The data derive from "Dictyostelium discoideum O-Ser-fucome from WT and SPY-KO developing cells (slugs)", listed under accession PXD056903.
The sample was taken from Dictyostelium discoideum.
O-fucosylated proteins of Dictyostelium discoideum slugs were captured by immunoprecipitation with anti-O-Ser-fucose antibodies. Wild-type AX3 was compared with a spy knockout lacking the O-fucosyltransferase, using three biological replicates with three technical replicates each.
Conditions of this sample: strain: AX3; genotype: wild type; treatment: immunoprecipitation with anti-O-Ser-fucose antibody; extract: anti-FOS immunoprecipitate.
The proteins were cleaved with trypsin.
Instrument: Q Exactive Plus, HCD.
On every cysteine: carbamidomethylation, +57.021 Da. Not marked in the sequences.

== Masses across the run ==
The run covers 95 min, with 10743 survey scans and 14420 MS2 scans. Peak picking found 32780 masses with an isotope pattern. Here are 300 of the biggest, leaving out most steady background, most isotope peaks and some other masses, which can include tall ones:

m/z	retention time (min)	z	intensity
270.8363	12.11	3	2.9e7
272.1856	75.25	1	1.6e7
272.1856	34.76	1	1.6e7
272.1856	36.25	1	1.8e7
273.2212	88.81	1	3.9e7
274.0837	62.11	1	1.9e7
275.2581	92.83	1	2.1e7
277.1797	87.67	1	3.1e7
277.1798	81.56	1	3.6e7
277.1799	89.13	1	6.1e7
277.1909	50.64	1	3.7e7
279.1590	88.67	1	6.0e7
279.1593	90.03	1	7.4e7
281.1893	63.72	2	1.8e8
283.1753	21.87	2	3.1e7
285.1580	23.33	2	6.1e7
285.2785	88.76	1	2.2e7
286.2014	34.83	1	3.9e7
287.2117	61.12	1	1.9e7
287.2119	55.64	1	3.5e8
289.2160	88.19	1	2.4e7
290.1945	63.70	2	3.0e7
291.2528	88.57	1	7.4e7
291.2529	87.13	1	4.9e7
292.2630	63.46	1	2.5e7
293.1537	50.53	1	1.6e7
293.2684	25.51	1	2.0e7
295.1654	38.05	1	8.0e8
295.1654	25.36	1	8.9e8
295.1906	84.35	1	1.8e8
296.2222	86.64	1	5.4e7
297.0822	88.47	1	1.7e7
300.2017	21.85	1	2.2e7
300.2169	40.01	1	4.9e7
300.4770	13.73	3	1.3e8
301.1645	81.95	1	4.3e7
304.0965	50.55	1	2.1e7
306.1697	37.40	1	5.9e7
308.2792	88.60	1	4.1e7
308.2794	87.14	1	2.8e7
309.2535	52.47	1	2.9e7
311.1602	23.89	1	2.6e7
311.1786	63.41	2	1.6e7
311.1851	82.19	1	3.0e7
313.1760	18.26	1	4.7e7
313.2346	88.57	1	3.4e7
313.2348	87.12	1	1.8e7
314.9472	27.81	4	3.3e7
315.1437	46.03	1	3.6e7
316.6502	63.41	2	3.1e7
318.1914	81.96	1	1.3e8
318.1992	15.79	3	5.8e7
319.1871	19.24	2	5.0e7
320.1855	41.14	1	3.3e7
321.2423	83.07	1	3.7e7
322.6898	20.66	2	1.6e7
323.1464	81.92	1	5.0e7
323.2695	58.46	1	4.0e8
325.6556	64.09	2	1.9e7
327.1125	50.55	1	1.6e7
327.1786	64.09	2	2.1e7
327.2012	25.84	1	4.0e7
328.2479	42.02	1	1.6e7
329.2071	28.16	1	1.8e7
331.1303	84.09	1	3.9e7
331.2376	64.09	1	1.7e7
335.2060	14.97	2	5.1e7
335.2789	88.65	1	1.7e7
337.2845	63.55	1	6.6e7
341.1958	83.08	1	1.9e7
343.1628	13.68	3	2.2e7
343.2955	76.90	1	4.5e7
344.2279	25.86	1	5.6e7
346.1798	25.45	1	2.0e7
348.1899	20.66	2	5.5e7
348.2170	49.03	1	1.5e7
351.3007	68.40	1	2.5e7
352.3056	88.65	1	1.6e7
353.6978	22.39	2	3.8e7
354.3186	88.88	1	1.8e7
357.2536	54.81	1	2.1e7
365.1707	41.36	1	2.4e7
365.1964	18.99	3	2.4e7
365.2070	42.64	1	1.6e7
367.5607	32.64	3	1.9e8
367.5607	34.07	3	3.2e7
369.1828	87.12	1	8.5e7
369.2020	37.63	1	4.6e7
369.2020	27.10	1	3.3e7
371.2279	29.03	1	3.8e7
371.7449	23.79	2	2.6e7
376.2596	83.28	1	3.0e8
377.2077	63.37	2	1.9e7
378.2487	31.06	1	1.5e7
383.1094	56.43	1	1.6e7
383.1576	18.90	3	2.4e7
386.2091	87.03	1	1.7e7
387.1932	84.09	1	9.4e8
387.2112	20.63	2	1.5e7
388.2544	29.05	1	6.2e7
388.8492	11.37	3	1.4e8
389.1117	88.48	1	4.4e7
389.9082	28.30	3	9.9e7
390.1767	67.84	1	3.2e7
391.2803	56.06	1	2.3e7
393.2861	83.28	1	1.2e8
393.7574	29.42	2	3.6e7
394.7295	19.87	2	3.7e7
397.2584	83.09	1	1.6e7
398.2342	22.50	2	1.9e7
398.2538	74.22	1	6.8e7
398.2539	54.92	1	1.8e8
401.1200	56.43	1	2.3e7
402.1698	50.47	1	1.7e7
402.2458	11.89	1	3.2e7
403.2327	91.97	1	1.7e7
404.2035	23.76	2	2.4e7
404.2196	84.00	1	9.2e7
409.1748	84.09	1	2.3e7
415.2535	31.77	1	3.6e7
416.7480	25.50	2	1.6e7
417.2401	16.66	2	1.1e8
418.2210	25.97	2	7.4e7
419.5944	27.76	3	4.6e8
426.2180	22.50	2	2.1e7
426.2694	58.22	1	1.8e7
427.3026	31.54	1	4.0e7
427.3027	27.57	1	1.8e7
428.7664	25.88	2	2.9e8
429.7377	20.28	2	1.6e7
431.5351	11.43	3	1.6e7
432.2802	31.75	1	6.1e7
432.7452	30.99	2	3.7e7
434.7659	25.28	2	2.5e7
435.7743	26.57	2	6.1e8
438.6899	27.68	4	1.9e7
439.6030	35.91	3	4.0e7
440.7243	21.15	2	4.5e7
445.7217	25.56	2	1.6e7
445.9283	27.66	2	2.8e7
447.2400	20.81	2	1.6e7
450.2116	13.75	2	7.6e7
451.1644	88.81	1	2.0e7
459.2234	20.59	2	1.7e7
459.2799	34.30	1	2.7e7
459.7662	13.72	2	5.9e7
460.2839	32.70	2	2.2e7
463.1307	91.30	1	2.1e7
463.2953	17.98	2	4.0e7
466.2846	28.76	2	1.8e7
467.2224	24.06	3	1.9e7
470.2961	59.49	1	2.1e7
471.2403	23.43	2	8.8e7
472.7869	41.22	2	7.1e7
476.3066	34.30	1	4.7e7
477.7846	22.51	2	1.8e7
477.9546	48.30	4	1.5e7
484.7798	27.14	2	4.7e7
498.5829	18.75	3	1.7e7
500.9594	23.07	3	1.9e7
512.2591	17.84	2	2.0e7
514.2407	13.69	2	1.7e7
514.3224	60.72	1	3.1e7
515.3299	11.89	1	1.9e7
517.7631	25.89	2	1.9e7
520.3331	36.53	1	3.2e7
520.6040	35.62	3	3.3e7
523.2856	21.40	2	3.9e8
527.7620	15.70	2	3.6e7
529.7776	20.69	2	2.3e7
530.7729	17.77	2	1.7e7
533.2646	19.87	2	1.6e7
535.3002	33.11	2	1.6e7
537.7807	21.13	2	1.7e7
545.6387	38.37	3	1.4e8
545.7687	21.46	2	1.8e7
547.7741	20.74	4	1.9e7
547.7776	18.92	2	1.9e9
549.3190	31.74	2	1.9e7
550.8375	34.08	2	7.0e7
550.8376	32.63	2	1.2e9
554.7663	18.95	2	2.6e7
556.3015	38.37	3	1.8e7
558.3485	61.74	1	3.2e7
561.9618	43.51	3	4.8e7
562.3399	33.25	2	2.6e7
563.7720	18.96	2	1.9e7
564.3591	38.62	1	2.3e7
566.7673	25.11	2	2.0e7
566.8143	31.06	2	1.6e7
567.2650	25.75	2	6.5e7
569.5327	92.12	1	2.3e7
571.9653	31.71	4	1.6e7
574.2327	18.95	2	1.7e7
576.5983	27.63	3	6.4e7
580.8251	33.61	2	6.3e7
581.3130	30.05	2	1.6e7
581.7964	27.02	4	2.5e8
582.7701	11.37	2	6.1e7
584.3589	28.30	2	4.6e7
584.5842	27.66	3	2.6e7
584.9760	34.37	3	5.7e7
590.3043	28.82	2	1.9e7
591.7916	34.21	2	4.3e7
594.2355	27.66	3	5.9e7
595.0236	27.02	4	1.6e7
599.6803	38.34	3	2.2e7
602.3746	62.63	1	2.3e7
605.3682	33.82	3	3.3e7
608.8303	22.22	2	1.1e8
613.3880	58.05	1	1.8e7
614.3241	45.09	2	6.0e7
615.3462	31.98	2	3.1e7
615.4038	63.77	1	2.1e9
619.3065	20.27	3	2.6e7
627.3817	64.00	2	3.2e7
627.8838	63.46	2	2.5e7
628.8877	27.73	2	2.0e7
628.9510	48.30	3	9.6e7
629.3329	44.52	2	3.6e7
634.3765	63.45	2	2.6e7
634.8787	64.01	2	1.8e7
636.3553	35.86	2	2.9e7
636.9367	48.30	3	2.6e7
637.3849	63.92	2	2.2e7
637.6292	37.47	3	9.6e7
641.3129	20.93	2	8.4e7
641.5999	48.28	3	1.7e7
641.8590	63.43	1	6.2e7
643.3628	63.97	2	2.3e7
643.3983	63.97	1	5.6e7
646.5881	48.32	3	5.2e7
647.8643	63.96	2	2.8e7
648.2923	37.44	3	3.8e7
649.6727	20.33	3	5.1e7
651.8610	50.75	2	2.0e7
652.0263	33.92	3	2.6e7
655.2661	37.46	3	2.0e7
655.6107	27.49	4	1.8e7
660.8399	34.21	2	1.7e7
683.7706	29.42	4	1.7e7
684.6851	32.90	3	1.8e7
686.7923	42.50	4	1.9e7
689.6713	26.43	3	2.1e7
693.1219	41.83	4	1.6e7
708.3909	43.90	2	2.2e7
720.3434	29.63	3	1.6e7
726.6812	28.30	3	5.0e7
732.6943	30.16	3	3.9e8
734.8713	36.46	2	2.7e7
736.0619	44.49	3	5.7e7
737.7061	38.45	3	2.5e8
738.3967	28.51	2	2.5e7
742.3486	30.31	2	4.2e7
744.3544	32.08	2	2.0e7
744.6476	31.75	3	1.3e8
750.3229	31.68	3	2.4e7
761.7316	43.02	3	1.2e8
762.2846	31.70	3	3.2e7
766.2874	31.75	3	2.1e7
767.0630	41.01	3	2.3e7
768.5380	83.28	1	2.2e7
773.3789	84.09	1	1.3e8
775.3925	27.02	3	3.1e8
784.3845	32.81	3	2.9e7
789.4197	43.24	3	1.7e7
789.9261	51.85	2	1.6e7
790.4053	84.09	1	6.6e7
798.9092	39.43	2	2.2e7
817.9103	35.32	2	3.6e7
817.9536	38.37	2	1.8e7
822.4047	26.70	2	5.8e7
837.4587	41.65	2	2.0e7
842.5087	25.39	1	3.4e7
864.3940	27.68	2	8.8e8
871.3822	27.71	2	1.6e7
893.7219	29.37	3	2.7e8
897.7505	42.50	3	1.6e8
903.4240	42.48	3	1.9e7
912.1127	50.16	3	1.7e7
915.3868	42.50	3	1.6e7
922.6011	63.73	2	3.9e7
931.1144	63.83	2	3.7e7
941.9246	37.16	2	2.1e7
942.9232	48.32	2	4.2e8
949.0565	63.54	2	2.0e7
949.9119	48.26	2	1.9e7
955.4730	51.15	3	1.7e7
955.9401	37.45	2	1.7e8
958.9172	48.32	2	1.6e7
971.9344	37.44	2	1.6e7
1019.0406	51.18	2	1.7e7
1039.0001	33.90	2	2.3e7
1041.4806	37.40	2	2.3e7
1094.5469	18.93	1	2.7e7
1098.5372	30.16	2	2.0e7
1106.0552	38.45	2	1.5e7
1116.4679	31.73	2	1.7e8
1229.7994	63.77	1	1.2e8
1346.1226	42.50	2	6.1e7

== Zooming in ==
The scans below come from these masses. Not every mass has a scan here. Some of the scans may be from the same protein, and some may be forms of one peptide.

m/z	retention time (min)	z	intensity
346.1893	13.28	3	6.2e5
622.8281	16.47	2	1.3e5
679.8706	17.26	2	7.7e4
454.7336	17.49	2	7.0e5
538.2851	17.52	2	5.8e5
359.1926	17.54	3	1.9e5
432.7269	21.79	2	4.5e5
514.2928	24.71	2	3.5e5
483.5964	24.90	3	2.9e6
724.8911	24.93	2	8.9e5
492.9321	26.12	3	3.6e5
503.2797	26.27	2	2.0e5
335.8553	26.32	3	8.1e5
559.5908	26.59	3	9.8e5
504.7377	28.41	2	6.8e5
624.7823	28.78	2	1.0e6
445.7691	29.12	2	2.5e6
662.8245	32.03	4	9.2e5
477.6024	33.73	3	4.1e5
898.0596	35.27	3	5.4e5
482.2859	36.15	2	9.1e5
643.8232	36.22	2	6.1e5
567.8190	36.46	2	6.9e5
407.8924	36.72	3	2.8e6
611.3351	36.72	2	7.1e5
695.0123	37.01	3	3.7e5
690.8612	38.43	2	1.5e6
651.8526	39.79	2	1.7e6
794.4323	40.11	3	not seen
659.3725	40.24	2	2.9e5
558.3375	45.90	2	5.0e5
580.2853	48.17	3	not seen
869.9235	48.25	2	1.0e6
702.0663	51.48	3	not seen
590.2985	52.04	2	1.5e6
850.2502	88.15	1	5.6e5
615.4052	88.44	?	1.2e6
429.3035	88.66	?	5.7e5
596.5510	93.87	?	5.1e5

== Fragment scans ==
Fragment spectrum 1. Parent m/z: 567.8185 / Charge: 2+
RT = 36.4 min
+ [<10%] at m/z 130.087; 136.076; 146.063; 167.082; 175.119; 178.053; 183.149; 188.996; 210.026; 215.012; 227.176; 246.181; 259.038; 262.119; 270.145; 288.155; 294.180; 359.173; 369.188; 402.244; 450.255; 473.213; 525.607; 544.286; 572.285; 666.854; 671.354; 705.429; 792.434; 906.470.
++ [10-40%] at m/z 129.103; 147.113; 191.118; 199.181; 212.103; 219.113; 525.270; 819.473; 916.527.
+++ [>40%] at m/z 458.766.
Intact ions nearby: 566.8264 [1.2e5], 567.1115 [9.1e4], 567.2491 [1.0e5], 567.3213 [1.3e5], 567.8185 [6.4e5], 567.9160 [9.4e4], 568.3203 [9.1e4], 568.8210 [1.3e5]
Proposed sequence: FAPNFNVVVK
Est. probability: 0.99
Source protein: Uncharacterized protein (DDB_G0291760, Q54E80)
Labelled peaks:
458.77 y8++
916.53 y8
191.12 a2
147.11 y1
212.10 int(PN)
819.47 y7
129.10 y1-H2O
219.11 b2
572.29 int(PNFNV)
705.43 y6
130.09 y1-NH3
262.12 int(NF)
473.21 int(PNFN)
246.18 y2
359.17 int(PNF)
450.26 y8-NH3++
671.35 int(PNFNVV)

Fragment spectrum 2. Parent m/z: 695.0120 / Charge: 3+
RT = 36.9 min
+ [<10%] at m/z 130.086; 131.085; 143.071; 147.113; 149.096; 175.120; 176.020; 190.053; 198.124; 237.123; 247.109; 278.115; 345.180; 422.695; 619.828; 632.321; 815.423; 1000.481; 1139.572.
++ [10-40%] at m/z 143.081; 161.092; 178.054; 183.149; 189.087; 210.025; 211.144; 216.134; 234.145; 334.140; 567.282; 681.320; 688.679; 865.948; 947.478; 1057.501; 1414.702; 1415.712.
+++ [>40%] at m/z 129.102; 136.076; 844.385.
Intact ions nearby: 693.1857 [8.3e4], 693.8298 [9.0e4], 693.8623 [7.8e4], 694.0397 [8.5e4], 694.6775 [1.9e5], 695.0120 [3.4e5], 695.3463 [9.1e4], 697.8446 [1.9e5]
Proposed sequence: STYTSKPLFGGVYNGFESK with an M+1 precursor
Est. probability: 0.99
Source protein: Oxysterol-binding protein 1 (osbA, Q8MPQ7)
Labelled peaks:
136.08 immonium Y
129.10 y1-H2O
844.39 y7
189.09 b2
947.48 y17++
161.09 a2
681.32 y6
211.14 int(PL)
865.95 y16++
234.15 y2
216.13 y2-H2O
334.14 b3-H2O
1415.71 y13 M+1
688.68 p-H2O+++
567.28 y5
1057.50 y10
183.15 int(PL-CO)
1414.70 y13
619.83 b12++
815.42 y15++
1139.57 b11
147.11 y1
345.18 y3-H2O
422.70 y7++
278.12 int(YN)
1000.48 y9
130.09 y1-NH3

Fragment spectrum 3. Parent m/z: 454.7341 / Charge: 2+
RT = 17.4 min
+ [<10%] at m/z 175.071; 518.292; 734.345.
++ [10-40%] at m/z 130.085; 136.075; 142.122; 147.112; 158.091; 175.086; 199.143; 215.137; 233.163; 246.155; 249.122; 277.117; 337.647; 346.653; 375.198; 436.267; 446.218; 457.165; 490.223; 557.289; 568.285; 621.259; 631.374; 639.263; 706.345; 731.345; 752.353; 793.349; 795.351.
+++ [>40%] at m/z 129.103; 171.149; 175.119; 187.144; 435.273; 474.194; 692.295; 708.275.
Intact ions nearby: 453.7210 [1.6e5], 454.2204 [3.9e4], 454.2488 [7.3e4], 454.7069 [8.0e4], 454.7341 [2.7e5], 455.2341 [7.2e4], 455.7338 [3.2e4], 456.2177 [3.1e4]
Proposed sequence: RDSDFIR
Est. probability: 0.60
Alternatives: other (0.40)
Source protein: B box-type domain-containing protein (DDB_G0283255, Q54RD1), if the peptide is right
Labelled peaks:
474.19 b4
175.12 y1
435.27 y3
158.09 y1-NH3
621.26 b5
457.17 b4-NH3
446.22 p-NH3++
752.35 y6
734.35 b6

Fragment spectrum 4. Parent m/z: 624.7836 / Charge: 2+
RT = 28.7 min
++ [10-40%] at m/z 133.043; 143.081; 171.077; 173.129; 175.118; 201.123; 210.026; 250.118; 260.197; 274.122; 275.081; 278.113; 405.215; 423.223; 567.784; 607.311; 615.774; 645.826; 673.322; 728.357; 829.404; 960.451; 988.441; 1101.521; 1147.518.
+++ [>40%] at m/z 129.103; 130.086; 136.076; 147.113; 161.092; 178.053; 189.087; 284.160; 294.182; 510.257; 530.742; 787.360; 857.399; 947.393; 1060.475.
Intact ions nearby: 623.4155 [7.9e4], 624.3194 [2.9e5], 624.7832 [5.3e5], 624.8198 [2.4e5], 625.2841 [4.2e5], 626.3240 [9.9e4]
Proposed sequence: TSLCNYSEFK
Est. probability: 0.99
Source protein: Large ribosomal subunit protein eL24 (rpl24, Q54VN6)
Labelled peaks:
947.39 y7
129.10 y1-H2O
147.11 y1
530.74 y8++
161.09 a2
189.09 b2
787.36 y6
1060.48 y8
130.09 y1-NH3
294.18 y2
284.16 b3-H2O
510.26 y4
136.08 immonium Y
173.13 int(SL-CO)
615.77 p-H2O++
275.08 int(CN)
673.32 y5
171.08 b2-H2O
133.04 immonium C(cam)
250.12 int(NY-CO)
278.11 int(NY)
201.12 int(SL)
1147.52 y9
405.22 y3-H2O
423.22 y3
274.12 int(LC)
Likely interfering peptide: IDRDVEEMLK [z=2] - y2 260.20, b6 728.36, b7 857.40, b8 988.44, b9 1101.52

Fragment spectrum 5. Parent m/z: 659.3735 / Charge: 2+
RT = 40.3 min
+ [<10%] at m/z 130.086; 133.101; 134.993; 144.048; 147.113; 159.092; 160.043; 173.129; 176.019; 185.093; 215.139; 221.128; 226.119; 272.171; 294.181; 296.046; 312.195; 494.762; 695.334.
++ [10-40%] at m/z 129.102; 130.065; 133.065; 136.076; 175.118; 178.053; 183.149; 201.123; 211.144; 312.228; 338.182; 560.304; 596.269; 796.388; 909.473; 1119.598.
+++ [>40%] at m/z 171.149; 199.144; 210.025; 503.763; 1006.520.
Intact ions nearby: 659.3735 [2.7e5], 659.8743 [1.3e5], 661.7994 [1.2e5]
Proposed sequence: VVLPLTVEEYR
Est. probability: 0.99
Source protein: Phosphatidylinositol transfer protein 1 (pitA, Q9NCL8)
Labelled peaks:
1006.52 y8
199.14 b2
171.15 a2
503.76 y8++
560.30 y9++
183.15 int(LP-CO)
136.08 immonium Y
796.39 y6
312.23 b3
1119.60 y9
211.14 int(LP)
175.12 y1
338.18 y2
596.27 y4
909.47 y7
201.12 int(TV)
695.33 y5
494.76 y8-H2O++
215.14 int(LT)
173.13 int(TV-CO)

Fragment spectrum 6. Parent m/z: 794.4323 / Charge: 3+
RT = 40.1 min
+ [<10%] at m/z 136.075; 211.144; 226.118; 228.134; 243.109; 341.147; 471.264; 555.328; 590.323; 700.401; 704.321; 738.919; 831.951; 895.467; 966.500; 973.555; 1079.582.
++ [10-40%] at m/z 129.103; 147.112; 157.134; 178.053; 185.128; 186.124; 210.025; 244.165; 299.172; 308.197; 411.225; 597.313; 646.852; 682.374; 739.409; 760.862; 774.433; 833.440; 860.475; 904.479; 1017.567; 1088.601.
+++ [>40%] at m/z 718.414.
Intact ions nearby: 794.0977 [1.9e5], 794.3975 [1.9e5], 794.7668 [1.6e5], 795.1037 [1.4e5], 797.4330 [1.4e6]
Proposed sequence: ALNAGKPQDALNVALADPPIYTK with an M+1 precursor
Est. probability: 0.99
Source protein: Actin-related protein 2/3 complex subunit 5 (arcE, O96626)
Labelled peaks:
718.41 y6
646.85 b13++
904.48 y8
833.44 y7
1088.60 y10
129.10 y1-H2O
1017.57 y9
597.31 b12++
682.37 b14++
157.13 a2
185.13 b2
411.23 y3
774.43 b16++
299.17 b3
308.20 int(PPI)
147.11 y1
186.12 int(GK)
243.11 int(NAG)
738.92 b15++
831.95 b17++
226.12 int(PQ)
555.33 b6
700.40 y6-H2O
966.50 b10
211.14 int(PI)
471.26 int(PPIY)
341.15 int(PQD)
1079.58 b11
895.47 b9
136.08 immonium Y
228.13 int(LN)

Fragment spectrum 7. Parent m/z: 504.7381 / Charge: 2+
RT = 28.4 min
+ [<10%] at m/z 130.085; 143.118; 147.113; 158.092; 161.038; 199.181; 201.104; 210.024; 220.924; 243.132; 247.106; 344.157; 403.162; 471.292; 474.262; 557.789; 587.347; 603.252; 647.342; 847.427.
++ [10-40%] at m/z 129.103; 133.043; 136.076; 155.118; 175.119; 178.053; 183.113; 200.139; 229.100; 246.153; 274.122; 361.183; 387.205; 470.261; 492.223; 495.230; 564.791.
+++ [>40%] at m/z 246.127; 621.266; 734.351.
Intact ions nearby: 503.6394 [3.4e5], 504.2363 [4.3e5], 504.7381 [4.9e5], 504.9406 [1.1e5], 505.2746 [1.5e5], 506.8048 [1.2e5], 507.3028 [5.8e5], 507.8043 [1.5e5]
Proposed sequence: CLIEMGER with an M+1 precursor
Est. probability: 0.99
Source protein: B box-type domain-containing protein (DDB_G0283255, Q54RD1)
Labelled peaks:
246.13 a2
734.35 y6
621.27 y5
274.12 b2
492.22 y4
361.18 y3
175.12 y1
133.04 a1
387.21 b3
495.23 p-H2O++
344.16 y3-NH3
158.09 y1-NH3
847.43 y7
603.25 y5-H2O
243.13 int(IE)

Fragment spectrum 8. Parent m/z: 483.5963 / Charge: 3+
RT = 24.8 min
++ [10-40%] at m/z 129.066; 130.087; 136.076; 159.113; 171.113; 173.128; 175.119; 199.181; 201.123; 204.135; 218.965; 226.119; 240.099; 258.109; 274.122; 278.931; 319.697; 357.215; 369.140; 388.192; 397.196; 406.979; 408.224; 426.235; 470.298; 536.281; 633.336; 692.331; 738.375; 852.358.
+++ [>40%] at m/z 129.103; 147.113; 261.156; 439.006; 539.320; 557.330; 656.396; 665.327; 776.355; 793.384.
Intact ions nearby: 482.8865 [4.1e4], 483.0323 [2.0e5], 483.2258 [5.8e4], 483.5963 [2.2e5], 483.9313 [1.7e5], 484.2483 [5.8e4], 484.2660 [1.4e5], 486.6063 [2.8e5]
Proposed sequence: KEVISVQEQFNK
Est. probability: 0.99
Source protein: B box-type domain-containing protein (DDB_G0283255, Q54RD1)
Labelled peaks:
129.10 y1-H2O
557.33 b5
665.33 y5
793.38 y6
539.32 b5-H2O
656.40 b6
147.11 y1
776.36 y6-NH3
261.16 y2
408.22 y3
470.30 b4
130.09 y1-NH3
397.20 y6++
536.28 y4
240.10 int(QE-H2O)
357.22 b3
173.13 int(IS-CO)
258.11 int(QE)
201.12 int(IS)
388.19 y6-H2O++
319.70 b6-H2O++

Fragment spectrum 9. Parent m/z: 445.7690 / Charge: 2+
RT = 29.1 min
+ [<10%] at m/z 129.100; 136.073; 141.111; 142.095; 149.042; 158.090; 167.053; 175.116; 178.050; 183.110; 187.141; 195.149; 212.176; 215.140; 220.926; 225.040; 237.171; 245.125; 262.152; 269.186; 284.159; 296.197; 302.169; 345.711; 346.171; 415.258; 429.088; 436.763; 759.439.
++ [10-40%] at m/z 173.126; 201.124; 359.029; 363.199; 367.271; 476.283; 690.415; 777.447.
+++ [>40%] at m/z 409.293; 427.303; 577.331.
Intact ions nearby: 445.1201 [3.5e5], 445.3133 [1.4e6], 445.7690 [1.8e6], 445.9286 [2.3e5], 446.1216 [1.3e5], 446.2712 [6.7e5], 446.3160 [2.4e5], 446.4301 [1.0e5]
Proposed sequence: ISITLTSR
Est. probability: 0.99
Source protein: Small ribosomal subunit protein uS10 (rps20, Q54Y41)
Labelled peaks:
577.33 y5
777.45 y7
690.42 y6
201.12 b2
476.28 y4
363.20 y3
296.20 b3-H2O
215.14 int(IT)
345.71 y6++
759.44 y7-H2O
436.76 p-H2O++
415.26 b4
245.13 y2-NH3
262.15 y2
346.17 y3-NH3
302.17 int(SIT)
284.16 int(SIT-H2O)
183.11 b2-H2O

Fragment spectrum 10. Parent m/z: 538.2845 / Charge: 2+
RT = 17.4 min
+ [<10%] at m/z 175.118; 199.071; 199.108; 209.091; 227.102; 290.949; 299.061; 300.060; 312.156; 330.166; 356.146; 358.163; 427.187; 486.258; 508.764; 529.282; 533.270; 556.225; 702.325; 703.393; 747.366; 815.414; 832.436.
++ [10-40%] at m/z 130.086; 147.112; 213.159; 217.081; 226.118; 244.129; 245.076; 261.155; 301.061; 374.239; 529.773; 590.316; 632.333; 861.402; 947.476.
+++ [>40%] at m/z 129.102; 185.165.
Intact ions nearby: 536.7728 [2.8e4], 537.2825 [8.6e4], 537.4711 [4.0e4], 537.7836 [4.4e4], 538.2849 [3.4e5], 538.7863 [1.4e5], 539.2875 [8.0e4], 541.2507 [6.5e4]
Proposed sequence: KDEISELNK
Est. probability: 0.99
Source protein: Uncharacterized protein (DDB_G0267292, Q55H11)
Labelled peaks:
129.10 y1-H2O
226.12 b2-H2O
947.48 y8
244.13 b2
261.16 y2
529.77 p-NH3++
374.24 y3
217.08 int(SE)
130.09 y1-NH3
147.11 y1
590.32 y5
245.08 int(DE)
832.44 y7
199.07 int(SE-H2O)
330.17 int(EIS)
529.28 p-H2O++
702.33 b6
815.41 b7
486.26 b4
227.10 b2-NH3
312.16 int(EIS-H2O)
703.39 y6
358.16 int(DEI)
356.15 b3-NH3

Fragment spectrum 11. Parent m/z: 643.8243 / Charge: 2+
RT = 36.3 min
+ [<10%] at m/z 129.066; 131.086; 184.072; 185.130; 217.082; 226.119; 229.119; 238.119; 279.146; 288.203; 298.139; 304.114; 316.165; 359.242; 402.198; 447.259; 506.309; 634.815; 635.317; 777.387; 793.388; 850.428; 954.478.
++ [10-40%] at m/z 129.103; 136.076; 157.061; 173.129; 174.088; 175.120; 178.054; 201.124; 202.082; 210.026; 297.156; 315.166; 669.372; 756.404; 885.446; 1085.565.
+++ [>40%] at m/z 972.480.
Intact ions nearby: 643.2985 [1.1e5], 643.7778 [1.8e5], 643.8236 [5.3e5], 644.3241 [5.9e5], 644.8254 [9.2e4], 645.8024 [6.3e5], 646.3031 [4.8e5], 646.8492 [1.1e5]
Proposed sequence: NSISESYFAIR
Est. probability: 0.99
Source protein: Uncharacterized protein (DDB_G0291760, Q54E80)
Labelled peaks:
972.48 y8
202.08 b2
315.17 b3
756.40 y6
175.12 y1
297.16 b3-H2O
1085.57 y9
201.12 int(SI)
174.09 a2
885.45 y7
173.13 int(SI-CO)
136.08 immonium Y
669.37 y5
506.31 y4
359.24 y3
635.32 p-H2O++ M+1
184.07 b2-H2O
634.82 p-H2O++
288.20 y2
304.11 int(SES)
217.08 int(SE)
185.13 int(AI)
298.14 b3-NH3
402.20 b4

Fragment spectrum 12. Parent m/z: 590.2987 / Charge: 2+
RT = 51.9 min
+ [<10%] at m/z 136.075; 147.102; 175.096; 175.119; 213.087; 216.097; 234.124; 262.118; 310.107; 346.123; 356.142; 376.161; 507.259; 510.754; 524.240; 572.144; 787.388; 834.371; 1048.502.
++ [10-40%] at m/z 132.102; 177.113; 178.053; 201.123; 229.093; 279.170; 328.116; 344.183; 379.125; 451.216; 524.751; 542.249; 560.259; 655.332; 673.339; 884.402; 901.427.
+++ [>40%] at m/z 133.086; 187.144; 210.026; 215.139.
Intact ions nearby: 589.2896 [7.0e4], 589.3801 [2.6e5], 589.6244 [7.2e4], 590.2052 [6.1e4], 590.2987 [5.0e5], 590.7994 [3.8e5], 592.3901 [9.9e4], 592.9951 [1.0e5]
Proposed sequence: TLETDINNFL
Est. probability: 0.99
Source protein: B box-type domain-containing protein (DDB_G0283255, Q54RD1)
Labelled peaks:
187.14 a2
215.14 b2
901.43 b8
279.17 y2
132.10 y1
560.26 b5
884.40 b8-NH3
673.34 b6
542.25 b5-H2O
229.09 int(NN)
344.18 b3
328.12 int(ETD-H2O)
655.33 b6-H2O
376.16 int(NNF)
346.12 int(ETD)
507.26 y4
234.12 int(NF-CO)
262.12 int(NF)
1048.50 b9
787.39 b7

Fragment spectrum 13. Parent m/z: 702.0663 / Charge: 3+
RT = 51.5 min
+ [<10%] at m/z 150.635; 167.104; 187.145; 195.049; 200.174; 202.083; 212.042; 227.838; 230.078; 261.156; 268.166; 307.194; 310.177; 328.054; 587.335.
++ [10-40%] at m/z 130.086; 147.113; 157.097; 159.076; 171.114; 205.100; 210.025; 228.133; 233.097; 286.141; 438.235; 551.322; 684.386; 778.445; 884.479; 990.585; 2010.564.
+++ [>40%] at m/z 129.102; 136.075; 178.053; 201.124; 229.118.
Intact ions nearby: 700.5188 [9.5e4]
Proposed sequence: TGAIKDQNATIVLNLLGSFK with an M+1 precursor
Est. probability: 0.90
Source protein: Actin-related protein 2/3 complex subunit 5 (arcE, O96626)
Labelled peaks:
129.10 y1-H2O
438.24 y4
159.08 b2
130.09 y1-NH3
147.11 y1
778.45 y7
551.32 y5

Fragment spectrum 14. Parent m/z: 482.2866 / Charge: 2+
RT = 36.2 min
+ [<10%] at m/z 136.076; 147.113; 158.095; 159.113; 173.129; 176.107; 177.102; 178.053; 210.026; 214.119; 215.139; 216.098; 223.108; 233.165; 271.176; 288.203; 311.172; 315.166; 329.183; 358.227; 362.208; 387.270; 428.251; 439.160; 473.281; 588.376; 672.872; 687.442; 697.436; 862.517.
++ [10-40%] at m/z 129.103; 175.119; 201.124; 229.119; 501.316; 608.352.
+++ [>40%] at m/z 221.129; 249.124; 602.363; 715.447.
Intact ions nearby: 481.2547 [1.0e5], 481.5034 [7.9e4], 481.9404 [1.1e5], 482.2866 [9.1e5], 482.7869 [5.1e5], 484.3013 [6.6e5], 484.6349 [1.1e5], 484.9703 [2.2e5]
Proposed sequence: TFLTNVIR
Est. probability: 0.99
Source protein: Histone H4 (H4a, Q76NW2)
Labelled peaks:
221.13 a2
715.45 y6
602.36 y5
249.12 b2
175.12 y1
501.32 y4
288.20 y2
216.10 int(TN)
473.28 p-H2O++
362.21 b3
697.44 y6-H2O
862.52 y7
271.18 y2-NH3
315.17 int(TNV)
387.27 y3
158.10 y1-NH3
215.14 int(LT)
329.18 int(LTN)
311.17 int(LTN-H2O)
358.23 y6++
214.12 int(NV)
428.25 int(LTNV)

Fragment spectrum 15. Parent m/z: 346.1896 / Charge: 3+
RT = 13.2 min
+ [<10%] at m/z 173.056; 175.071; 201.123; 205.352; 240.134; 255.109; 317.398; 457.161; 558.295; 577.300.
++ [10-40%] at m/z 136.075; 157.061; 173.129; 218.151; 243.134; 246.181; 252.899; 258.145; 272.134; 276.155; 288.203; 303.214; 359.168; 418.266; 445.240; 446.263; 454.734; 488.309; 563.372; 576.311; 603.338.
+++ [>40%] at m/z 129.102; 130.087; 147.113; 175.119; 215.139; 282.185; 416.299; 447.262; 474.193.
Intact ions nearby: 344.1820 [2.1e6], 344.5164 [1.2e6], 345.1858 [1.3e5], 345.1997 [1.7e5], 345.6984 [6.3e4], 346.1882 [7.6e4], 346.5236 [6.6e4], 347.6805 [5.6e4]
Proposed sequence: RDSDFIRK
Est. probability: 0.99
Source protein: B box-type domain-containing protein (DDB_G0283255, Q54RD1)
Labelled peaks:
474.19 b4
147.11 y1
129.10 y1-H2O
282.19 y4++
130.09 y1-NH3
416.30 y3
272.13 b2
359.17 b3
303.21 y2
563.37 y4
457.16 b4-NH3
255.11 b2-NH3

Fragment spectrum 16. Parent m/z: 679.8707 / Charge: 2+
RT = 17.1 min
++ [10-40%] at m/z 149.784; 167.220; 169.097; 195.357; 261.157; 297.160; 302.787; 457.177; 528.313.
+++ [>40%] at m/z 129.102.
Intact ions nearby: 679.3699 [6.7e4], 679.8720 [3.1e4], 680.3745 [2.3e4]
Proposed sequence: KTEETVAAPAVNK with an M+1 precursor
Est. probability: 0.60
Alternatives: other (0.40)
Source protein: Small ribosomal subunit protein uS10 (rps20, Q54Y41), if the peptide is right
Labelled peaks:
129.10 y1-H2O
261.16 y2
528.31 y5

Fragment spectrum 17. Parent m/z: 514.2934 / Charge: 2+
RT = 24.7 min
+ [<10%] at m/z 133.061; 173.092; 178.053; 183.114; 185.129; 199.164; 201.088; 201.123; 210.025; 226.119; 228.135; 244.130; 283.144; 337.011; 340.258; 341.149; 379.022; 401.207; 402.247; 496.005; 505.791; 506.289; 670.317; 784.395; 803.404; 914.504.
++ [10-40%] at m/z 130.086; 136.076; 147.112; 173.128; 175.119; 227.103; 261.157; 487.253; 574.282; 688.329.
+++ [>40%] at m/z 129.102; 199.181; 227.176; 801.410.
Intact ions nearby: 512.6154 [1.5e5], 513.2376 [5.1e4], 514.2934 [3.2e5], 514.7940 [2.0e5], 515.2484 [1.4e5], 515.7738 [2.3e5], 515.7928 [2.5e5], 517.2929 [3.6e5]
Proposed sequence: LLLNSPENK
Est. probability: 0.99
Source protein: Uncharacterized protein (DDB_G0270116, Q55CC8)
Labelled peaks:
199.18 a2
801.41 y7
227.18 b2
129.10 y1-H2O
688.33 y6
487.25 y4
574.28 y5
261.16 y2
147.11 y1
130.09 y1-NH3
227.10 int(PE)
914.50 y8
228.14 int(LN)
784.40 y7-NH3
401.21 y7++
244.13 y4++
670.32 y6-H2O
340.26 b3

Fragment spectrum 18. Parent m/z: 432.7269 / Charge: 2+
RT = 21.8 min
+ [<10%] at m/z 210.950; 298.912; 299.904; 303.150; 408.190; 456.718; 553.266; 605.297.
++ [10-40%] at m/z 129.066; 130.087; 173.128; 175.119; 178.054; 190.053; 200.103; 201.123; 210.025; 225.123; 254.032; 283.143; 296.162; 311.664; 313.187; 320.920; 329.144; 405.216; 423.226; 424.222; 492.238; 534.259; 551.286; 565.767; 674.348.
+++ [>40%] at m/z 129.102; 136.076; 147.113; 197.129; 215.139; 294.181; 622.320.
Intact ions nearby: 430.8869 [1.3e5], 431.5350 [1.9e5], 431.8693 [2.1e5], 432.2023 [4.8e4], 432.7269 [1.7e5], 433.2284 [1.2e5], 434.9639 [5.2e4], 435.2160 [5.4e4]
Proposed sequence: EIAQEFK
Est. probability: 0.95
Source protein: Histone H3.3 type a (H3a, O15819) (or a close relative)
Labelled peaks:
622.32 y5
129.10 y1-H2O
215.14 a2
294.18 y2
147.11 y1
423.23 y3
200.10 int(AQ)
405.22 y3-H2O
130.09 y1-NH3
551.29 y4
534.26 y4-NH3
311.66 y5++
424.22 b4-H2O
296.16 b3-H2O
225.12 b2-H2O
313.19 int(IAQ)
329.14 int(AQE)
605.30 y5-NH3
553.27 b5-H2O
303.15 y5-NH3++

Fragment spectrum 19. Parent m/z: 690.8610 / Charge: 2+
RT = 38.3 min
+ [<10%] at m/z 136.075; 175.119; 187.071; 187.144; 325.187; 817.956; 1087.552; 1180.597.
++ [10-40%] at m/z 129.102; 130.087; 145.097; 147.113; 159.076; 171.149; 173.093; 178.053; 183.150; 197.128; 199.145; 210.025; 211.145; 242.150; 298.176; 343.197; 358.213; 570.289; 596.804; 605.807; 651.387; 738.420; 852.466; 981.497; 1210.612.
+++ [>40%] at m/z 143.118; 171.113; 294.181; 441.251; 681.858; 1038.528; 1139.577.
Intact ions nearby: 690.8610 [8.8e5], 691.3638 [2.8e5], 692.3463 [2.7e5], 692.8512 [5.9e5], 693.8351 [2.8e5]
Proposed sequence: GLATGENSPIFFK
Est. probability: 0.99
Source protein: Actin-related protein 2/3 complex subunit 5 (arcE, O96626)
Labelled peaks:
143.12 a2
171.11 b2
1038.53 y9
681.86 p-H2O++
294.18 y2
441.25 y3
1139.58 y10
147.11 y1
242.15 b3
651.39 y5
852.47 y7
129.10 y1-H2O
570.29 y10++
343.20 b4
605.81 y11++
183.15 int(PI-CO)
738.42 y6
211.15 int(PI)
130.09 y1-NH3
1210.61 y11
981.50 y8
173.09 int(AT)
159.08 int(TG)
298.18 int(SPI)
145.10 int(AT-CO)
596.80 y11-H2O++
358.21 int(PIF)
187.07 int(GE)
325.19 b4-H2O
1087.55 b11

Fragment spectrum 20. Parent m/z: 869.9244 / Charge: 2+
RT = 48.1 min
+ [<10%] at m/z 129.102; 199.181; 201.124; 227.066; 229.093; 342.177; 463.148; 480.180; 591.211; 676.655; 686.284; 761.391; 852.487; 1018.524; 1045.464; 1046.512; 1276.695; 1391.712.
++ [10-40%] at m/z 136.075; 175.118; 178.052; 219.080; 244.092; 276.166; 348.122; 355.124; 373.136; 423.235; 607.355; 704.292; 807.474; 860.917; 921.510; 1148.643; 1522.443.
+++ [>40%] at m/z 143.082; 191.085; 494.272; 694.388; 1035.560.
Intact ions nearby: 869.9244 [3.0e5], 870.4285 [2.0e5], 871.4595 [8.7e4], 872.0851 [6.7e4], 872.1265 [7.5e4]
Proposed sequence: SMEDQINNLSLAFTR
Est. probability: 0.99
Source protein: Uncharacterized protein (DDB_G0267292, Q55H11)
Labelled peaks:
1035.56 y9
694.39 y6
191.09 a2
494.27 y4
1148.64 y10
423.24 y3
219.08 b2
807.47 y7
175.12 y1
921.51 y8
607.36 y5
276.17 y2
244.09 int(DQ)
704.29 b6
860.92 p-H2O++
355.12 int(EDQ-H2O)
373.14 int(EDQ)
348.12 b3
1391.71 y12
463.15 b4
1276.70 y11
591.21 b5
342.18 int(INN)
1018.52 y9-NH3
1045.46 b9
229.09 int(NN)
686.28 b6-H2O
201.12 int(LS)

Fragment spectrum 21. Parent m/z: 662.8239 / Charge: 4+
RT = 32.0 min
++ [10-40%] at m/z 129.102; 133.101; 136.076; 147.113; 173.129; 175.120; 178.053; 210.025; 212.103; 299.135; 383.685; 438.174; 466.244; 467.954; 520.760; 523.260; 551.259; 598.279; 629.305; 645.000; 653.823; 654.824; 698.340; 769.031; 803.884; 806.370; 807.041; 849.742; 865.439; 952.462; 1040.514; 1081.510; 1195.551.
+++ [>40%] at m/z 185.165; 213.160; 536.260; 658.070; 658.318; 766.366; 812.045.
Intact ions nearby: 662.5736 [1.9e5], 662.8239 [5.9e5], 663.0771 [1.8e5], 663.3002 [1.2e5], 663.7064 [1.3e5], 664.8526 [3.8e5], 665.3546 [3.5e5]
Proposed sequence: VLENGHLYNPNSLNESVHYYQR with an M+2 precursor
Est. probability: 0.99
Source protein: B box-type domain-containing protein (DDB_G0283255, Q54RD1)
Labelled peaks:
185.17 a2
658.32 p-NH3++++ M+1
812.05 y20+++
536.26 y13+++
658.07 p-NH3++++
213.16 b2
766.37 y5
803.88 y13++
1040.51 b9
629.31 y4
952.46 y7
698.34 y11++
175.12 y1
136.08 immonium Y
212.10 int(NP)
466.24 y3
383.69 y5++
1195.55 y9
654.82 y10++
849.74 y21+++
598.28 y9++
769.03 y19+++
299.14 int(PNS)
1081.51 y8
520.76 b9++
865.44 y6
438.17 int(ENGH)

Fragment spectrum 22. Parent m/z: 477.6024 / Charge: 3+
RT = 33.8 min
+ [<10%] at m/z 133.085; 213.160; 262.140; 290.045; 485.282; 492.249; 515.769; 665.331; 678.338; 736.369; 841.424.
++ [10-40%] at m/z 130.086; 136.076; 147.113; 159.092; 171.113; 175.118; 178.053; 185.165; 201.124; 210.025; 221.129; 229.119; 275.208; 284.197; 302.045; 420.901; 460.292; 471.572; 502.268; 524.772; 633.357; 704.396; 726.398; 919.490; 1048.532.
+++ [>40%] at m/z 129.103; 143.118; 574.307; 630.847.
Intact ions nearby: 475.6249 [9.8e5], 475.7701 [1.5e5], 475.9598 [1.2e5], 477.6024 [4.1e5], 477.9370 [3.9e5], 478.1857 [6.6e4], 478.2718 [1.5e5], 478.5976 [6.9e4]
Proposed sequence: GLLVEEECILKK
Est. probability: 0.99
Source protein: Uncharacterized protein (DDB_G0267292, Q55H11)
Labelled peaks:
630.85 y10++
143.12 a2
574.31 y9++
129.10 y1-H2O
171.11 b2
185.17 int(LV-CO)
147.11 y1
201.12 int(VE-CO)
130.09 y1-NH3
1048.53 y8
420.90 y10+++
284.20 b3
524.77 y8++
919.49 y7
229.12 int(VE)
275.21 y2
515.77 y8-H2O++
213.16 int(LV)

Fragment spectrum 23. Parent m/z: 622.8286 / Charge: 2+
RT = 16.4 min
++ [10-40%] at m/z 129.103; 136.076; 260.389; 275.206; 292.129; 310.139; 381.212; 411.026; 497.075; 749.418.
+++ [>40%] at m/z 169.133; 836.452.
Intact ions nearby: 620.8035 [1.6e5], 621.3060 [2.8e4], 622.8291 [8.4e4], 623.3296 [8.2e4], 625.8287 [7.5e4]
Proposed sequence: (-17.03)-QTPVSSSSGGVKK
Est. probability: 0.85
Alternatives: other (0.15)
Source protein: Histone H3.3 type a (H3a, O15819)
Labelled peaks:
836.45 y9
292.13 b3-H2O
749.42 y8
275.21 y2
310.14 b3
129.10 y1-H2O

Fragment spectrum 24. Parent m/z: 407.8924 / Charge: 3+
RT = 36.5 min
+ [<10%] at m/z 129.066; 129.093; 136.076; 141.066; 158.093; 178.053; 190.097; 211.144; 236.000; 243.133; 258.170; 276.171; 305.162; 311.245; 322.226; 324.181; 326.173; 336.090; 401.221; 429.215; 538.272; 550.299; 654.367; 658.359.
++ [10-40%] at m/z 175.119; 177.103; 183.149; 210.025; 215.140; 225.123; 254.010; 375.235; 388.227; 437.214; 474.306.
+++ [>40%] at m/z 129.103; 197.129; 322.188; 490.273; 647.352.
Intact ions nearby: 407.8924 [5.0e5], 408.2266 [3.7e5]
Proposed sequence: ELGFKPIDFR
Est. probability: 0.99
Source protein: B box-type domain-containing protein (DDB_G0283255, Q54RD1)
Labelled peaks:
322.19 y2
647.35 y5
490.27 y8++
437.21 y3
388.23 y6++
215.14 a2
225.12 b2-H2O
175.12 y1
183.15 int(PI-CO)
326.17 int(PID)
654.37 b6-H2O
550.30 y4
324.18 y5++
429.22 b4-H2O
276.17 int(FK)
305.16 y2-NH3
158.09 y1-NH3
211.14 int(PI)
243.13 b2

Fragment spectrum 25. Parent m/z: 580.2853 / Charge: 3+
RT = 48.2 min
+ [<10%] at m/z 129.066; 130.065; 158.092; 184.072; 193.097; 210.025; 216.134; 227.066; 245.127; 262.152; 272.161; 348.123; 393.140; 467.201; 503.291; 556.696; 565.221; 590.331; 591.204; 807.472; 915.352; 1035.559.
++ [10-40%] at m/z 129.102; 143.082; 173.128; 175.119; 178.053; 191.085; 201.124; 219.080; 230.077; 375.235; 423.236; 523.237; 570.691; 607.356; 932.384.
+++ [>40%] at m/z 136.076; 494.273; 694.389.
Same neutral mass as scan 20, at another charge and at about the same time. Recurring here: scan 20's b5, y1, y3, y4, y5, y6, y7 and y9.
Proposed sequence: SMEDQINNLSLAFTR
Est. probability: 0.99
Source protein: Uncharacterized protein (DDB_G0267292, Q55H11)
Labelled peaks:
694.39 y6
494.27 y4
191.09 a2
607.36 y5
175.12 y1
423.24 y3
219.08 b2
201.12 int(LS)
173.13 int(LS-CO)
932.38 b8
158.09 y1-NH3
348.12 b3
591.20 b5
590.33 y5-NH3
1035.56 y9
807.47 y7
272.16 int(SLA)
915.35 b8-NH3

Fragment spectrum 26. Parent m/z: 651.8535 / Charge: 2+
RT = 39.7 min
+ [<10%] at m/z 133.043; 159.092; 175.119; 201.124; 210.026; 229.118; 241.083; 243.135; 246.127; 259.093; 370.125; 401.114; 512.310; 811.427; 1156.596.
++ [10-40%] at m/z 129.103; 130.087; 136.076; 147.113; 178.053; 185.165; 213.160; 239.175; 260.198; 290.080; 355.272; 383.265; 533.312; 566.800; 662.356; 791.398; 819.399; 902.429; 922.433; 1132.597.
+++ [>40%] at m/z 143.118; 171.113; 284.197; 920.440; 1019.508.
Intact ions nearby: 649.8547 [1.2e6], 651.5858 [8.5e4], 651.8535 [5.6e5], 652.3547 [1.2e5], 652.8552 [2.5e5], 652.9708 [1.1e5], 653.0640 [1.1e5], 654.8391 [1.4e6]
Relative to scan 22, this peptide measures about 128.09 Da lighter. Shared peaks include that scan's b2, b3 and y1. Moved by the same mass, divided by the ion's charge: that scan's y7 to 791.40 (y6 here), y8 to 920.44 (y7 here), y10++ to 566.80 (y9++ here).
Proposed sequence: GLLVEEECILK
Est. probability: 0.99
Source protein: Uncharacterized protein (DDB_G0267292, Q55H11)
Labelled peaks:
920.44 y7
284.20 b3
1019.51 y8
143.12 a2
171.11 b2
791.40 y6
147.11 y1
185.17 int(LV-CO)
566.80 y9++
383.27 b4
260.20 y2
129.10 y1-H2O
662.36 y5
130.09 y1-NH3
533.31 y4
1132.60 y9
290.08 int(EC)
213.16 int(LV)
902.43 y7-H2O
355.27 y3-H2O
229.12 int(VE)
133.04 immonium C(cam)
241.08 int(EE-H2O)
259.09 int(EE)
201.12 int(VE-CO)
1156.60 b10
512.31 b5

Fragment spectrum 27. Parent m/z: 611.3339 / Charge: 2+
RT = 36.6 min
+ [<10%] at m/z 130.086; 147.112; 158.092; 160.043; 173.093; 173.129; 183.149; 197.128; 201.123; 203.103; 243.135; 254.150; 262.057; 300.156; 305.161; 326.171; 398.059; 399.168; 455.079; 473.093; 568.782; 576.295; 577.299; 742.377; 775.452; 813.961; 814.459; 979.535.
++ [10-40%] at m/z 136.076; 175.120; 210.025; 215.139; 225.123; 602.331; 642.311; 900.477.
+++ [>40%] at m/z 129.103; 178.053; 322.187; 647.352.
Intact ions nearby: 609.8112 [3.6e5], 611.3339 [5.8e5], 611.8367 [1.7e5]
Same neutral mass as scan 24, in a different charge state and at about the same time. The peaks in common include scan 24's b2, y1, y2 and y5.
Proposed sequence: ELGFKPIDFR
Est. probability: 0.99
Source protein: B box-type domain-containing protein (DDB_G0283255, Q54RD1)
Labelled peaks:
322.19 y2
647.35 y5
215.14 a2
900.48 b8
175.12 y1
225.12 b2-H2O
602.33 p-H2O++
775.45 y6
300.16 b3
326.17 int(PID)
979.54 y8
243.14 b2
158.09 y1-NH3
305.16 y2-NH3

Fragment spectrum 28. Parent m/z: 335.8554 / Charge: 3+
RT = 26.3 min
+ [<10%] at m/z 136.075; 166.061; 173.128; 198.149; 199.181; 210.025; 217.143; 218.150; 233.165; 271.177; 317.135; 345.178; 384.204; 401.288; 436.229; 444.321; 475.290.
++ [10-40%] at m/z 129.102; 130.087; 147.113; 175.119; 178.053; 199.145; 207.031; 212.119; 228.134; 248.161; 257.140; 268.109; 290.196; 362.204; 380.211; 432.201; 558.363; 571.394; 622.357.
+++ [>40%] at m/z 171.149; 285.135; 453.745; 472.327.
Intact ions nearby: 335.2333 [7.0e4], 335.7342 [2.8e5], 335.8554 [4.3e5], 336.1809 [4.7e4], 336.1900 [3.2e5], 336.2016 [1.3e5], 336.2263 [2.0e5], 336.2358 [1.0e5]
Proposed sequence: VFHFINTK
Est. probability: 0.99
Source protein: Large ribosomal subunit protein eL24 (rpl24, Q54VN6)
Labelled peaks:
453.75 y7++
622.36 y5
380.21 y6++
129.10 y1-H2O
362.20 y3
147.11 y1
130.09 y1-NH3
432.20 int(FHF)
248.16 y2
475.29 y4
384.20 b3
345.18 y3-NH3

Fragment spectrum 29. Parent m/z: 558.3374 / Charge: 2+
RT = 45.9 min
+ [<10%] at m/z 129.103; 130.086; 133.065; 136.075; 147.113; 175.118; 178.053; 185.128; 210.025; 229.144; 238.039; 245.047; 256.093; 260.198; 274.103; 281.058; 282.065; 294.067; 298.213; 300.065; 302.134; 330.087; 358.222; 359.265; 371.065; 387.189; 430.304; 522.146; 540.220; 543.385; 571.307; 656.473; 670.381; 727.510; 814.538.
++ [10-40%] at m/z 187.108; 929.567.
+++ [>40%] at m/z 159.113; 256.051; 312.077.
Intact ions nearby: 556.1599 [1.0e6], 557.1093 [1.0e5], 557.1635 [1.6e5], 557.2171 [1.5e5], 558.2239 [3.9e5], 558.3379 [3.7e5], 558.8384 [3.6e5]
Proposed sequence: SVDSAILAVLK
Est. probability: 0.99
Source protein: Large ribosomal subunit protein eL6 (rpl6, Q54D63)
Labelled peaks:
159.11 a2
929.57 y9
187.11 b2
656.47 y6
302.13 b3
814.54 y8
430.30 y4
543.39 y5
129.10 y1-H2O
260.20 y2
147.11 y1
727.51 y7
274.10 int(DSA)
256.09 int(DSA-H2O)
387.19 int(DSAI)
130.09 y1-NH3
359.27 y3
298.21 int(AIL)

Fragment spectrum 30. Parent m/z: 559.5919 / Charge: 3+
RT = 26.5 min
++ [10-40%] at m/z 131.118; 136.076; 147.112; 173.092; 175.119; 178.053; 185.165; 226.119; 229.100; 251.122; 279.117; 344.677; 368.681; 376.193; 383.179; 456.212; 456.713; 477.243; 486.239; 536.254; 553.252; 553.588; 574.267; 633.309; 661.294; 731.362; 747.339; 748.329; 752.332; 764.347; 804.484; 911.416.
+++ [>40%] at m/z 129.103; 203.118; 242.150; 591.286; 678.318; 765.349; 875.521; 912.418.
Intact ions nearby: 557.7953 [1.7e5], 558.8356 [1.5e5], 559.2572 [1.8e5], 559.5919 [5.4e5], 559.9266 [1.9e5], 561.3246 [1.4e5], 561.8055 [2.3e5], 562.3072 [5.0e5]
Proposed sequence: FMKEPMFSSNTNSR with an M+1 precursor
Est. probability: 0.99
Source protein: Uncharacterized protein (DDB_G0267292, Q55H11)
Labelled peaks:
765.35 y7
678.32 y6
591.29 y5
912.42 y8
251.12 a2
477.24 y4
764.35 b6
175.12 y1
553.59 p-NH3+++
553.25 p-H2O+++
536.25 b4
748.33 y7-NH3
456.71 y8++
633.31 b5
747.34 y7-H2O
661.29 y6-NH3
456.21 b7++
486.24 int(MKEP)
376.19 y3
279.12 b2
383.18 y7++
229.10 int(PM)
911.42 b7

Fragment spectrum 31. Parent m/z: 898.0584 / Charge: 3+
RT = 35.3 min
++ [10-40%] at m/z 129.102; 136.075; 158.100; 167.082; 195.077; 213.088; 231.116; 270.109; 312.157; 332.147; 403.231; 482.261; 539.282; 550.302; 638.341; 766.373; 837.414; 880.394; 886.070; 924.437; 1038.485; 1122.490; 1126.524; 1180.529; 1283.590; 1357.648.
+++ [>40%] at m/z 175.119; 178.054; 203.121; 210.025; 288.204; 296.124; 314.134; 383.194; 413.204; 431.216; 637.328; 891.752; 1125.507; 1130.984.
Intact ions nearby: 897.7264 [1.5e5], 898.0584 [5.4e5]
Proposed sequence: STTVN(+0.98)NNEASSSNTSASNSAESFDLR with an M+1 precursor
Est. probability: 0.25
Alternatives: STTVNN(+0.98)NEASSSNTSASNSAESFDLR with an M+1 precursor (0.25); STTVNNN(+0.98)EASSSNTSASNSAESFDLR with an M+1 precursor (0.25); STTVNNNEASSSN(+0.98)TSASNSAESFDLR with an M+1 precursor (0.10)
Source protein: a variant or close relative of Uncharacterized protein (DDB_G0267292, Q55H11)
Labelled peaks for the leading candidate:
288.20 y2
1125.51 y10
637.33 y5
175.12 y1
880.39 y17++
766.37 y6
837.41 y7
1283.59 y12
403.23 y3
924.44 y8
1038.49 y9
550.30 y4

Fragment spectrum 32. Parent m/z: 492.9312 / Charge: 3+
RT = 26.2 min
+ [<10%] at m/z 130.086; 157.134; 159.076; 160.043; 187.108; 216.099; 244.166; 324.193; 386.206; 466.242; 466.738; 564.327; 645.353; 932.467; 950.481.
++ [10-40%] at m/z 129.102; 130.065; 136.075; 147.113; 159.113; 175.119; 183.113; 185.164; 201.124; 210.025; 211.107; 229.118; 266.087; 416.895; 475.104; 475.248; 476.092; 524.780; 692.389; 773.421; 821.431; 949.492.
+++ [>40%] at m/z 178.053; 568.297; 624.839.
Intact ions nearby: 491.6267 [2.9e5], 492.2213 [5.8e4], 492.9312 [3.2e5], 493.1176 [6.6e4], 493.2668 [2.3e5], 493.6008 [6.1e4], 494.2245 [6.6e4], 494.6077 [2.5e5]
Proposed sequence: EVISVQEQFNKR
Est. probability: 0.99
Source protein: B box-type domain-containing protein (DDB_G0283255, Q54RD1)
Labelled peaks:
568.30 y9++
624.84 y10++
201.12 a2
159.11 int(SV-CO)
175.12 y1
524.78 y8++
475.25 y7++
821.43 y6
416.90 y10+++
949.49 y7
692.39 y5
211.11 b2-H2O
229.12 b2
564.33 y4
324.19 b3-H2O
932.47 y7-NH3
466.74 y7-NH3++
466.24 y7-H2O++
187.11 int(SV)

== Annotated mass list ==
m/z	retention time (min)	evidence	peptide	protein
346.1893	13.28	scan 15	RDSDFIRK	B box-type domain-containing protein (Q54RD1)
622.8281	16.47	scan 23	(-17.03)-QTPVSSSSGGVKK	H3a
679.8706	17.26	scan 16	KTEETVAAPAVNK with an M+1 precursor (uncertain)	rps20, if the peptide is right
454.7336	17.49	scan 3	RDSDFIR (uncertain)	B box-type domain-containing protein (Q54RD1), if the peptide is right
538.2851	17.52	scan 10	KDEISELNK	Uncharacterized protein (Q55H11)
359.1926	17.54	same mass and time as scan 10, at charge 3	KDEISELNK	Uncharacterized protein (Q55H11)
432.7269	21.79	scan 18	EIAQEFK	H3a (or a close relative)
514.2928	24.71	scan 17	LLLNSPENK	Uncharacterized protein (Q55CC8)
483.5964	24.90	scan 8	KEVISVQEQFNK	B box-type domain-containing protein (Q54RD1)
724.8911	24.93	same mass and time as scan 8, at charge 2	KEVISVQEQFNK	B box-type domain-containing protein (Q54RD1)
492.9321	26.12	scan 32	EVISVQEQFNKR	B box-type domain-containing protein (Q54RD1)
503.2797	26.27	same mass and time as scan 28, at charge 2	VFHFINTK	rpl24
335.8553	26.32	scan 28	VFHFINTK	rpl24
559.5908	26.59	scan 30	FMKEPMFSSNTNSR with an M+1 precursor	Uncharacterized protein (Q55H11)
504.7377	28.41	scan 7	CLIEMGER with an M+1 precursor	B box-type domain-containing protein (Q54RD1)
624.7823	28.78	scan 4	TSLCNYSEFK	rpl24
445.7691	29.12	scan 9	ISITLTSR	rps20
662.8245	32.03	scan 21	VLENGHLYNPNSLNESVHYYQR with an M+2 precursor	B box-type domain-containing protein (Q54RD1)
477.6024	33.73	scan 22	GLLVEEECILKK	Uncharacterized protein (Q55H11)
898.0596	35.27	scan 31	STTVN(+0.98)NNEASSSNTSASNSAESFDLR with an M+1 precursor (uncertain)	a variant or close relative of Uncharacterized protein (Q55H11)
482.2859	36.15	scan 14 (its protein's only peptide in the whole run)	TFLTNVIR	H4a (rests on one peptide)
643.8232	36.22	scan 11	NSISESYFAIR	Uncharacterized protein (Q54E80)
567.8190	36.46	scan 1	FAPNFNVVVK	Uncharacterized protein (Q54E80)
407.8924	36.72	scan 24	ELGFKPIDFR	B box-type domain-containing protein (Q54RD1)
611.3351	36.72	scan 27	ELGFKPIDFR	B box-type domain-containing protein (Q54RD1)
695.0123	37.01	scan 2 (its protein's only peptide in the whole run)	STYTSKPLFGGVYNGFESK with an M+1 precursor	osbA (rests on one peptide)
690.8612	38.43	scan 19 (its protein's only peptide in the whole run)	GLATGENSPIFFK	arcE (rests on one peptide)
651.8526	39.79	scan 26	GLLVEEECILK	Uncharacterized protein (Q55H11)
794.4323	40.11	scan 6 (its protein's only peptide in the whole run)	ALNAGKPQDALNVALADPPIYTK with an M+1 precursor	arcE (rests on one peptide)
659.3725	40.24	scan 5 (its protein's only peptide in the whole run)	VVLPLTVEEYR	pitA (rests on one peptide)
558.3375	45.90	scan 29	SVDSAILAVLK	rpl6
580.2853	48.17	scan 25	SMEDQINNLSLAFTR	Uncharacterized protein (Q55H11)
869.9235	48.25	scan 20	SMEDQINNLSLAFTR	Uncharacterized protein (Q55H11)
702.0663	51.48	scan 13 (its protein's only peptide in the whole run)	TGAIKDQNATIVLNLLGSFK with an M+1 precursor	arcE (rests on one peptide)
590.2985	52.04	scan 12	TLETDINNFL	B box-type domain-containing protein (Q54RD1)
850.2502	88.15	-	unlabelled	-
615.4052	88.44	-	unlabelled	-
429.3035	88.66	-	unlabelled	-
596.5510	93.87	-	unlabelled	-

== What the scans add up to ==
- Scans 1 and 11: 2 peptides of Uncharacterized protein (DDB_G0291760, Q54E80). These scans cover residues 35-45 and 89-98 of its 288 residues.
- Scans 4 and 28: 2 peptides of Large ribosomal subunit protein eL24 (rpl24, Q54VN6). These scans cover residues 3-12 and 28-35 of its 127 residues.
- Scans 6, 13 and 19: 3 peptides of Actin-related protein 2/3 complex subunit 5 (arcE, O96626). These scans cover residues 34-76 and 102-114 of its 138 residues.
- Scans 7, 8, 12, 15, 21, 24, 27 and 32: 7 peptides of B box-type domain-containing protein (DDB_G0283255, Q54RD1). These scans cover residues 469-488, 498-527, 537-546 and 561-570 of its 570 residues. Scan 3 may belong here too.
- Scans 10, 20, 22, 25, 26, 30 and 31: 6 peptides of Uncharacterized protein (DDB_G0267292, Q55H11) or of its close relatives.
- Scans 18 and 23: 2 peptides of Histone H3.3 type a (H3a, O15819). These scans cover residues 29-41 and 77-83 of its 139 residues. 1 of the peptides could also come from a close relative.